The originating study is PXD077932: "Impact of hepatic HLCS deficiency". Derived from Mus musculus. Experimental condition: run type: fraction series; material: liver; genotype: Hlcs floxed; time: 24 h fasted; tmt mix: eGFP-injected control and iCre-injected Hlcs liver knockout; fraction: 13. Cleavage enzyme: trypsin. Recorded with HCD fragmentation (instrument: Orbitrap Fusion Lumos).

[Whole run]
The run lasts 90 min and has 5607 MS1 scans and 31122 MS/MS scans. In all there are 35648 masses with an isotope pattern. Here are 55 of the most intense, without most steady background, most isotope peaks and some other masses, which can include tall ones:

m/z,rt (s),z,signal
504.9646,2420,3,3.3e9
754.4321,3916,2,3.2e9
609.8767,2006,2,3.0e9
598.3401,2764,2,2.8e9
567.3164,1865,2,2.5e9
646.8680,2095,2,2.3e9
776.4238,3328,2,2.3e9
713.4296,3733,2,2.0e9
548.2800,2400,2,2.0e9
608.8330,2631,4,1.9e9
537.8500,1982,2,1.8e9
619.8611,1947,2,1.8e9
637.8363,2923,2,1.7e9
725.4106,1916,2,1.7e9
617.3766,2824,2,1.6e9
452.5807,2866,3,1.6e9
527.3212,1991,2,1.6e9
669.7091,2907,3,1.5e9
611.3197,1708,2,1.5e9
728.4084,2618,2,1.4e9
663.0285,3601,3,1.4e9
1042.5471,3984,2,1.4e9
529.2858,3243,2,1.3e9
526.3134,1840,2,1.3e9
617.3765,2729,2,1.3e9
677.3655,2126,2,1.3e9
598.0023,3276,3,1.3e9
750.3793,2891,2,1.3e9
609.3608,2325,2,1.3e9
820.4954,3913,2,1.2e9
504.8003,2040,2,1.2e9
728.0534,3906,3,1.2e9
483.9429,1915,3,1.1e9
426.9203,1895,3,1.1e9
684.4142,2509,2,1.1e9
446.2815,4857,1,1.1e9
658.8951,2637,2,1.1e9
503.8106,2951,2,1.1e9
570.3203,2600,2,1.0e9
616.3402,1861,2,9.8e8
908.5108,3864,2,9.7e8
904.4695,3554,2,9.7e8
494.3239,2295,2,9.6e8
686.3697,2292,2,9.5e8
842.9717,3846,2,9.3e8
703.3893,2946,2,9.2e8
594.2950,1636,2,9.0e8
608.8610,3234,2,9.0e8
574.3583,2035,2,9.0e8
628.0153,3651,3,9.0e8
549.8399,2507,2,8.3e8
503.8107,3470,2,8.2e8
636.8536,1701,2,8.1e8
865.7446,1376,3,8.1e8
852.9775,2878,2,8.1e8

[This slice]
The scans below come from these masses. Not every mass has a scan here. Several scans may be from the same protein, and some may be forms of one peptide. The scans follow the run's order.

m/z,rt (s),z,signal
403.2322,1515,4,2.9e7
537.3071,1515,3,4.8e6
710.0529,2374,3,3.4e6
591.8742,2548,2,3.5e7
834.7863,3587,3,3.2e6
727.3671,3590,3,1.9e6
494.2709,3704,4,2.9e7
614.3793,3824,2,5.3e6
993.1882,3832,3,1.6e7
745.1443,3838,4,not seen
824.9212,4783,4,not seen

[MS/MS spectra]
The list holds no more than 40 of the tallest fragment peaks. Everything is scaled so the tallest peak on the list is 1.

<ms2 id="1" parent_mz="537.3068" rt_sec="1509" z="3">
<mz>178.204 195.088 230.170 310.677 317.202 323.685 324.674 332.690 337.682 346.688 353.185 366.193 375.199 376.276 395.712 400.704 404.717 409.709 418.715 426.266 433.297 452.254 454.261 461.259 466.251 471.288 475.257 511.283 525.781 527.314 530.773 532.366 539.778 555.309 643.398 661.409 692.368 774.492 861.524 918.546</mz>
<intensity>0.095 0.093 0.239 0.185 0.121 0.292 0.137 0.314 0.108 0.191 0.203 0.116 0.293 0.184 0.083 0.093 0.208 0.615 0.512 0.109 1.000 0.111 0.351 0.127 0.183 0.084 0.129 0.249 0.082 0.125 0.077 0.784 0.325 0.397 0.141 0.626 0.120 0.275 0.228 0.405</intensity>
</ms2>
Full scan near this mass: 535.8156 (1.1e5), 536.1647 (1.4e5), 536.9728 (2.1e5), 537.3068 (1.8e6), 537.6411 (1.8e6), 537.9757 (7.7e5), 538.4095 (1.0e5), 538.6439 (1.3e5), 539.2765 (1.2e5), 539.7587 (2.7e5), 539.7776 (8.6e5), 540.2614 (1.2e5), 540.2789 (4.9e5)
Candidates, best first:
1. [TMT6plex]-SHTHGSLEVGK[TMT6plex] (confident, 99%)
Explained peaks:
m/z 376.28: y1
m/z 433.30: y2
m/z 532.37: y3
m/z 661.41: y4
m/z 774.49: y5
m/z 861.52: y6
m/z 918.55: y7
m/z 317.20: b1
m/z 454.26: b2
m/z 555.31: b3
m/z 692.37: b4
m/z 346.69: b4^2+
m/z 375.20: b5^2+
m/z 418.72: b6^2+
m/z 475.26: b7^2+
m/z 539.78: b8^2+
m/z 643.40: y4-18
m/z 337.68: b4-18^2+
m/z 366.19: b5-18^2+
m/z 409.71: b6-18^2+
m/z 466.25: b7-18^2+
m/z 530.77: b8-18^2+
m/z 426.27: a2
m/z 527.31: a3
m/z 195.09: int(HG)
m/z 230.17: tag ion

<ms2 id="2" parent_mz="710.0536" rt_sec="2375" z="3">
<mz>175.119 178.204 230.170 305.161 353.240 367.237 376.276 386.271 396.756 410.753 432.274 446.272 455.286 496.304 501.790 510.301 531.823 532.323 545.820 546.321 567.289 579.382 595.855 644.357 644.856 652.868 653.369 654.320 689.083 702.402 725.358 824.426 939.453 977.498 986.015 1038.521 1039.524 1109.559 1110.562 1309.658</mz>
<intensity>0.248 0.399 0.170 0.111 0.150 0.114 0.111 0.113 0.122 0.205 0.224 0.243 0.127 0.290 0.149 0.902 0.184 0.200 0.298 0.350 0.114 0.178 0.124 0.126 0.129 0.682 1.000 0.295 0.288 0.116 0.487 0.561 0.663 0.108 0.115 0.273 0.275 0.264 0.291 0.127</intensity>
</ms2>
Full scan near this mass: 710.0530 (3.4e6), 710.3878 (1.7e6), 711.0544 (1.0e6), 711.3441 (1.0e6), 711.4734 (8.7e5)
Candidates, best first:
1. [TMT6plex]-RPLHSAQAVDVASASSFR (confident, 99%)
Explained peaks:
m/z 175.12: y1
m/z 567.29: y5
m/z 654.32: y6
m/z 725.36: y7
m/z 824.43: y8
m/z 939.45: y9
m/z 1038.52: y10
m/z 1109.56: y11
m/z 386.27: b1
m/z 367.24: b4^2+
m/z 410.75: b5^2+
m/z 446.27: b6^2+
m/z 510.30: b7^2+
m/z 545.82: b8^2+
m/z 652.87: b10^2+
m/z 702.40: b11^2+
m/z 305.16: y2-17
m/z 579.38: b3-17
m/z 501.79: b7-17^2+
m/z 644.36: b10-17^2+
m/z 230.17: tag ion
m/z 546.32: b8^2+ isotope
m/z 644.86: b10-17^2+ isotope
m/z 653.37: b10^2+ isotope
m/z 1039.52: y10 isotope
m/z 1110.56: y11 isotope

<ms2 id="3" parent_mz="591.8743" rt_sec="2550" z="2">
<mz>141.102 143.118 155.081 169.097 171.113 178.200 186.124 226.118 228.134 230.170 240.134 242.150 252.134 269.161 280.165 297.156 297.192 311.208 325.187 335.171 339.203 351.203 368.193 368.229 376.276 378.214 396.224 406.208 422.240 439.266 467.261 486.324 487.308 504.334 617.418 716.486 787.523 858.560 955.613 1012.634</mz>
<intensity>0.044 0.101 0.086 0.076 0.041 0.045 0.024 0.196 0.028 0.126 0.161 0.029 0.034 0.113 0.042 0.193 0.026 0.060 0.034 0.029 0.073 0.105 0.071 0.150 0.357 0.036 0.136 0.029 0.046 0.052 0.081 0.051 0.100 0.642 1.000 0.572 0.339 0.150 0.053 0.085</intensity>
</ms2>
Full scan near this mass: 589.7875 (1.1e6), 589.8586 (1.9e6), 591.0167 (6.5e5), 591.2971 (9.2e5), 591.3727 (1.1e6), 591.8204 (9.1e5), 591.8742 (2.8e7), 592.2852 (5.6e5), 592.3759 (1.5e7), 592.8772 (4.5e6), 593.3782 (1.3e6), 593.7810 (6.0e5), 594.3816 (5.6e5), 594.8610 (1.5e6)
Candidates, best first:
1. AVGPAAVIQK[TMT6plex] (confident, 99%)
Explained peaks:
m/z 376.28: y1
m/z 504.33: y2
m/z 617.42: y3
m/z 716.49: y4
m/z 787.52: y5
m/z 858.56: y6
m/z 955.61: y7
m/z 1012.63: y8
m/z 171.11: b2
m/z 228.13: b3
m/z 325.19: b4
m/z 396.22: b5
m/z 467.26: b6
m/z 486.32: y2-18
m/z 487.31: y2-17
m/z 378.21: b5-18
m/z 143.12: a2
m/z 297.19: a4
m/z 368.23: a5
m/z 439.27: a6
m/z 141.10: int(PA-28)
m/z 155.08: int(GP)
m/z 169.10: int(PA)
m/z 226.12: int(GPA)
m/z 240.13: int(PAA)
m/z 242.15: int(IQ)
m/z 297.16: int(GPAA)
m/z 339.20: int(PAAV)
m/z 230.17: tag ion

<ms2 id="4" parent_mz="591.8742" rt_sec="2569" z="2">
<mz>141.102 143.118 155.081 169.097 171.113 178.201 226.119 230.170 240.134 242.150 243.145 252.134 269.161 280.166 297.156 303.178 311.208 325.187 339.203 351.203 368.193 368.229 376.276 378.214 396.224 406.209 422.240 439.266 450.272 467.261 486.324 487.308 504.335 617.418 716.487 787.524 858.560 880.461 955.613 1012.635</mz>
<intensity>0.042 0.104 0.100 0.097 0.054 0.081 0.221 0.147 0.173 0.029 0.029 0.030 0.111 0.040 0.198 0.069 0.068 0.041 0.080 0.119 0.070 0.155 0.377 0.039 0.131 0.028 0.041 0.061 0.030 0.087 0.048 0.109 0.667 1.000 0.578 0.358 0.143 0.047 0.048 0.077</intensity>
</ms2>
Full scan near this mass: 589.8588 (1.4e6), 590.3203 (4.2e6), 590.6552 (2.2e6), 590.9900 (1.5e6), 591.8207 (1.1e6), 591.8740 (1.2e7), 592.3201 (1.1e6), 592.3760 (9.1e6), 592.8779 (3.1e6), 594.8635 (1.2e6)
The same precursor as scan 3 and at about the same time. The peaks in common include that scan's y1, y2, y3, y4, y5, y6, y7 and y8.
Candidates, best first:
1. AVGPAAVIQK[TMT6plex] (confident, 99%)
Explained peaks:
m/z 376.28: y1
m/z 504.34: y2
m/z 617.42: y3
m/z 716.49: y4
m/z 787.52: y5
m/z 858.56: y6
m/z 955.61: y7
m/z 1012.64: y8
m/z 171.11: b2
m/z 325.19: b4
m/z 396.22: b5
m/z 467.26: b6
m/z 486.32: y2-18
m/z 487.31: y2-17
m/z 378.21: b5-18
m/z 143.12: a2
m/z 368.23: a5
m/z 439.27: a6
m/z 141.10: int(PA-28)
m/z 155.08: int(GP)
m/z 169.10: int(PA)
m/z 226.12: int(GPA)
m/z 240.13: int(PAA)
m/z 242.15: int(IQ)
m/z 297.16: int(GPAA)
m/z 339.20: int(PAAV)
m/z 230.17: tag ion

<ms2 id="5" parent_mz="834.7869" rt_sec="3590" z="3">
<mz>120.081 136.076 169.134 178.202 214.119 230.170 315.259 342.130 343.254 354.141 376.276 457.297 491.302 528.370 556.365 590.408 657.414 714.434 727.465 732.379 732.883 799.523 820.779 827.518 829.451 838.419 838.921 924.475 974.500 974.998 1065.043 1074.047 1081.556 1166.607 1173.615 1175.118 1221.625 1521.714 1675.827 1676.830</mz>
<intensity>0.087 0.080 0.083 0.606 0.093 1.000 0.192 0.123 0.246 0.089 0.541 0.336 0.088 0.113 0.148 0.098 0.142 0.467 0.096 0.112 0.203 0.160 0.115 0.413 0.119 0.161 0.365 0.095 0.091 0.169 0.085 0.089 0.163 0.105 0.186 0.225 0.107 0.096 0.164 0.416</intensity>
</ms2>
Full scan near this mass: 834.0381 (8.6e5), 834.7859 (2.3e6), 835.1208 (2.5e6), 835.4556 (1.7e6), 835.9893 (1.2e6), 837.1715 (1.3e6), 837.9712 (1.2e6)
Candidates, best first:
1. [TMT6plex]-INVTGIPDELSEEQTRDK[TMT6plex] (confident, 99%)
Explained peaks:
m/z 376.28: y1
m/z 491.30: y2
m/z 1221.63: y8
m/z 732.38: y10^2+
m/z 1675.83: y12
m/z 838.42: y12^2+
m/z 343.25: b1
m/z 457.30: b2
m/z 556.37: b3
m/z 657.41: b4
m/z 714.43: b5
m/z 827.52: b6
m/z 315.26: a1
m/z 528.37: a3
m/z 799.52: a6
m/z 342.13: int(PDE)
m/z 230.17: tag ion

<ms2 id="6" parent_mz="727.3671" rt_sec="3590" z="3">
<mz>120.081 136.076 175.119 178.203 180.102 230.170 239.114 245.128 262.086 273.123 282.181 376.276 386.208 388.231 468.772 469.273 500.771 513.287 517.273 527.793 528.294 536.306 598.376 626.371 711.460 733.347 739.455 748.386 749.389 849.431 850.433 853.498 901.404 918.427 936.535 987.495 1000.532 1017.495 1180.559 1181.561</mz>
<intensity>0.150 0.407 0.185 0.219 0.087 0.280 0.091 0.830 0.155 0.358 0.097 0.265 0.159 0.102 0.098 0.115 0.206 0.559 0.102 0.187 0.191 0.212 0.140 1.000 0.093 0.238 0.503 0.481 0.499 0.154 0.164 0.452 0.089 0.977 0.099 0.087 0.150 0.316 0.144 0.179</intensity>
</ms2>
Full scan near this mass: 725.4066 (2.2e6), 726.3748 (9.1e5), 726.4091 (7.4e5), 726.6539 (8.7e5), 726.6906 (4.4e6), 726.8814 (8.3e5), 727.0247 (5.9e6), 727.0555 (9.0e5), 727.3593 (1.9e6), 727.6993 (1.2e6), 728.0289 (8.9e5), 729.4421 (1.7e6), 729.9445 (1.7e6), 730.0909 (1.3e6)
Candidates, best first:
1. [TMT6plex]-GPELINM[Oxidation]YVGQSEENVR (confident, 99%)
Explained peaks:
m/z 175.12: y1
m/z 388.23: y3
m/z 517.27: y4
m/z 733.35: y6
m/z 918.43: y8
m/z 1017.50: y9
m/z 1180.56: y10
m/z 513.29: b3
m/z 626.37: b4
m/z 739.46: b5
m/z 853.50: b6
m/z 1000.53: b7
m/z 901.40: y8-17
m/z 936.54: b7-64
m/z 598.38: a4
m/z 711.46: a5
m/z 262.09: int(NM[Oxidation])
m/z 136.08: Imm-Y
m/z 230.17: tag ion
m/z 1181.56: y10 isotope

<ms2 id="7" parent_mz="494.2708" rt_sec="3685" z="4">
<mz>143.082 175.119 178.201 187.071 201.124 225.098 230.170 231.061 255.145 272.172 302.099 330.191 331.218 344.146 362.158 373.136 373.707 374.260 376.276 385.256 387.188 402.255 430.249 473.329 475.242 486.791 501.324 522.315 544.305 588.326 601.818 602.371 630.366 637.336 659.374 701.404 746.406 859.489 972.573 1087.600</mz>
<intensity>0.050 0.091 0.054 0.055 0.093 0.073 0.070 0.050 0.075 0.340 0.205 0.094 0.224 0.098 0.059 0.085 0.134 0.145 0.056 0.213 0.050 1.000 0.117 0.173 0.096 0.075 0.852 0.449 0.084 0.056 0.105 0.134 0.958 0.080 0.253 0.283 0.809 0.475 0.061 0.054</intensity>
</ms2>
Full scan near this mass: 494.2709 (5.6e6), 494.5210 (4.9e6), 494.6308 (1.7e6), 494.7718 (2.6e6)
Candidates, best first:
1. [TMT6plex]-TAVEAADDIISHHLPR (confident, 99%)
Explained peaks:
m/z 175.12: y1
m/z 272.17: y2
m/z 385.26: y3
m/z 522.32: y4
m/z 659.37: y5
m/z 330.19: y5^2+
m/z 746.41: y6
m/z 373.71: y6^2+
m/z 859.49: y7
m/z 430.25: y7^2+
m/z 972.57: y8
m/z 486.79: y8^2+
m/z 1087.60: y9
m/z 544.31: y9^2+
m/z 601.82: y10^2+
m/z 637.34: y11^2+
m/z 331.22: b1
m/z 402.26: b2
m/z 501.32: b3
m/z 630.37: b4
m/z 701.40: b5
m/z 255.15: y2-17
m/z 374.26: a2
m/z 473.33: a3
m/z 602.37: a4
m/z 143.08: int(AA)
m/z 187.07: int(AD)
m/z 201.12: int(IS)
m/z 225.10: int(SH)
m/z 231.06: int(DD)
m/z 302.10: int(ADD)
m/z 344.15: int(DDI)
m/z 362.16: int(SHH)
m/z 373.14: int(AADD)
m/z 475.24: int(ISHH)
m/z 230.17: tag ion

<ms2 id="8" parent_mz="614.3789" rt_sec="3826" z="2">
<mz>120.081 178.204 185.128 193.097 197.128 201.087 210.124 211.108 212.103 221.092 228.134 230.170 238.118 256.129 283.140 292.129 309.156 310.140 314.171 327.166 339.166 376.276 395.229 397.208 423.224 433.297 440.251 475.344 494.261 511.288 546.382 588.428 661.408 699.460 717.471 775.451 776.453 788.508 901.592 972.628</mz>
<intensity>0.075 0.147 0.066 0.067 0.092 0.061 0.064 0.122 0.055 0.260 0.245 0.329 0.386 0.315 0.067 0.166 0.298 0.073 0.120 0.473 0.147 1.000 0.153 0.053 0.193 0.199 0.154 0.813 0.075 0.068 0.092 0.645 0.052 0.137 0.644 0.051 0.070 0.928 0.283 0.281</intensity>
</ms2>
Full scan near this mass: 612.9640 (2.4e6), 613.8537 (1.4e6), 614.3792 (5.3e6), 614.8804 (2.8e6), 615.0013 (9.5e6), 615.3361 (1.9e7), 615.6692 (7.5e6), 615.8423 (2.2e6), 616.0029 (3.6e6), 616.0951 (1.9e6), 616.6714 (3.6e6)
Candidates, best first:
1. LTGPAAVELK[TMT6plex] (possible, 50%)
2. something else (possible, 50%)
Explained peaks:
m/z 376.28: y1
m/z 717.47: y4
m/z 788.51: y5
m/z 440.25: b5
m/z 511.29: b6
m/z 699.46: y4-18
m/z 197.13: b2-18
m/z 238.12: int(TGP-18)
m/z 256.13: int(TGP)
m/z 327.17: int(TGPA)
m/z 230.17: tag ion

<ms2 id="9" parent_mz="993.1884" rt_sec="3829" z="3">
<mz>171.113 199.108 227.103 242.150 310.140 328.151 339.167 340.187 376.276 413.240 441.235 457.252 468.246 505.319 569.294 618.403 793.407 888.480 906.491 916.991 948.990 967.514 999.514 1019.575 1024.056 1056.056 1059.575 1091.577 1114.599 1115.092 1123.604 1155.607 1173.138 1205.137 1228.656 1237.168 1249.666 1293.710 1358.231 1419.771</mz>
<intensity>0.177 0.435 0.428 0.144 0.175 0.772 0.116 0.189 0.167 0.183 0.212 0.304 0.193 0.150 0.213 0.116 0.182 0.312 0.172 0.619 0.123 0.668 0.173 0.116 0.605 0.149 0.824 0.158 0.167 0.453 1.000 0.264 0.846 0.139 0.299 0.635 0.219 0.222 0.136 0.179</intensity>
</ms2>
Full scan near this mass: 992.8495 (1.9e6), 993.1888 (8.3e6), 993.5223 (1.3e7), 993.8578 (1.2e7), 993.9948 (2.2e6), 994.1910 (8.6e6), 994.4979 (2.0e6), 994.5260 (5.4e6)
Candidates, best first:
1. TPEIQVQALTGPNQGITEILM[Oxidation]NRPNAR (probable, 85%)
2. something else (unlikely, 15%)
Explained peaks:
m/z 457.25: y4
m/z 948.99: y17^2+
m/z 999.51: y18^2+
m/z 1056.06: y19^2+
m/z 1091.58: y20^2+
m/z 1155.61: y21^2+
m/z 1205.14: y22^2+
m/z 199.11: b2
m/z 328.15: b3
m/z 441.24: b4
m/z 569.29: b5
m/z 916.99: y17-64^2+
m/z 967.51: y18-64^2+
m/z 1024.06: y19-64^2+
m/z 1059.58: y20-64^2+
m/z 1123.60: y21-64^2+
m/z 1173.14: y22-64^2+
m/z 310.14: b3-18
m/z 171.11: a2
m/z 413.24: a4
m/z 340.19: int(PEI)
m/z 468.25: int(PEIQ)

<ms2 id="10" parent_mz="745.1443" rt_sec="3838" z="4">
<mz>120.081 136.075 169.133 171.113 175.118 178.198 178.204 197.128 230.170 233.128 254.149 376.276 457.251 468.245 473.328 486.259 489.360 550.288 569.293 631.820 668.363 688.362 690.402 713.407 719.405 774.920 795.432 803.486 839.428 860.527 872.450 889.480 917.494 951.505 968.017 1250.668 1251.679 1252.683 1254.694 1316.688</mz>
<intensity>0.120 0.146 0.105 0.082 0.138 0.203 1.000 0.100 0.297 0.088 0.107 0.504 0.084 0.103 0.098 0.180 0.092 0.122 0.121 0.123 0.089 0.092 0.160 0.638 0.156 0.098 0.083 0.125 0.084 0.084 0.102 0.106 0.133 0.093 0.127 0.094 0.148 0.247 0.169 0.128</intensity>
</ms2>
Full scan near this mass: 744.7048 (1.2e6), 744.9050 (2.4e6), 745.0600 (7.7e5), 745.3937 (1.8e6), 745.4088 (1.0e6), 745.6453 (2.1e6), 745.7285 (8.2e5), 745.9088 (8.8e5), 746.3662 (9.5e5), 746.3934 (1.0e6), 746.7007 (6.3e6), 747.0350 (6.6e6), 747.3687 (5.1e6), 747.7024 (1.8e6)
Candidates, best first:
1. TPEIQVQALTGPNQGITEILM[Oxidation]NRPNAR (possible, 55%)
2. TPEIQVQALTGP[Oxidation]NQGITEILMNRPNAR (unlikely, 5%)
3. something else (possible, 40%)
Explained peaks under the best match:
m/z 175.12: y1
m/z 457.25: y4
m/z 569.29: b5
m/z 668.36: b6
m/z 1316.69: y24-18^2+
m/z 171.11: a2

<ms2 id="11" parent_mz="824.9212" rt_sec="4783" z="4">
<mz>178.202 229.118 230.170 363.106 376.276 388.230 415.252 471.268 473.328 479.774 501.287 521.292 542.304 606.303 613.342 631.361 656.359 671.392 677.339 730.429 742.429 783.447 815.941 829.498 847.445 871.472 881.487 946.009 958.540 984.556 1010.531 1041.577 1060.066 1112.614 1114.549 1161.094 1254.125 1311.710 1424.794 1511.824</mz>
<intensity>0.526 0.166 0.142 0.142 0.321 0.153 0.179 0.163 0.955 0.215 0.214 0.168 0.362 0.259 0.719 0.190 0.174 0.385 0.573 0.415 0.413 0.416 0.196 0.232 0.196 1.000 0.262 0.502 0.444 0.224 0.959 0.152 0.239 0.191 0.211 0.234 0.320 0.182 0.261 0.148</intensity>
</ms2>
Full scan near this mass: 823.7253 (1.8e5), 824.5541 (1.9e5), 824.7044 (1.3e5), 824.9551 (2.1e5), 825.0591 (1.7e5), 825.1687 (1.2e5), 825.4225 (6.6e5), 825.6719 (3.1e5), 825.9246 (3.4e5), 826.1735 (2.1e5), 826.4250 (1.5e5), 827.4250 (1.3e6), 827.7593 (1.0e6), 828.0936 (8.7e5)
Candidates, best first:
1. [TMT6plex]-AAELGAELGAQAISHLEEVSDEGIAAM[Oxidation]AAAR (confident, 99%)
Explained peaks:
m/z 388.23: y4
m/z 606.30: y6
m/z 677.34: y7
m/z 847.45: y9
m/z 501.29: b3
m/z 671.39: b5
m/z 742.43: b6
m/z 871.47: b7
m/z 984.56: b8
m/z 1041.58: b9
m/z 1112.61: b10
m/z 1311.71: b12
m/z 1424.79: b13
m/z 1511.82: b14
m/z 881.49: b16^2+
m/z 946.01: b17^2+
m/z 1010.53: b18^2+
m/z 1060.07: b19^2+
m/z 1161.09: b21^2+
m/z 1254.13: b23^2+
m/z 471.27: y5-64
m/z 542.30: y6-64
m/z 613.34: y7-64
m/z 783.45: y9-64
m/z 1114.55: y12-64
m/z 815.94: b15-18^2+
m/z 229.12: int(EV)
m/z 230.17: tag ion

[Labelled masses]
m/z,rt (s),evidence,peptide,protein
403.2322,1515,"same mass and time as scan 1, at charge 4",[TMT6plex]-SHTHGSLEVGK[TMT6plex],Amdhd1
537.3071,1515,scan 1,[TMT6plex]-SHTHGSLEVGK[TMT6plex],Amdhd1
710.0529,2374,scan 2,[TMT6plex]-RPLHSAQAVDVASASSFR,Rnpep
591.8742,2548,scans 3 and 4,AVGPAAVIQK[TMT6plex],Amdhd1
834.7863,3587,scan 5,[TMT6plex]-INVTGIPDELSEEQTRDK[TMT6plex],Nmi
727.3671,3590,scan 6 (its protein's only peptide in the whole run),[TMT6plex]-GPELINM[Oxidation]YVGQSEENVR,Pex6 (rests on one peptide)
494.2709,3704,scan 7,[TMT6plex]-TAVEAADDIISHHLPR,Amdhd1
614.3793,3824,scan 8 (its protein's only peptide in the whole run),LTGPAAVELK[TMT6plex] (only a guess),"Ppp1r13b, if the peptide is right (rests on one peptide)"
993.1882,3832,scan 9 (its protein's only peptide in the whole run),TPEIQVQALTGPNQGITEILM[Oxidation]NRPNAR,Echdc2 (rests on one peptide)
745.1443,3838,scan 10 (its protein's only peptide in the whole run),TPEIQVQALTGPNQGITEILM[Oxidation]NRPNAR (uncertain),"Echdc2, if the peptide is right (rests on one peptide)"
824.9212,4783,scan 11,[TMT6plex]-AAELGAELGAQAISHLEEVSDEGIAAM[Oxidation]AAAR,Amdhd1

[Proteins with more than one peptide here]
- Scans 1, 3, 4, 7 and 11: 4 peptides of Probable imidazolonepropionase (Amdhd1, Q9DBA8). These scans cover residues 52-61, 199-214, 269-299 and 377-387 of its 426 residues.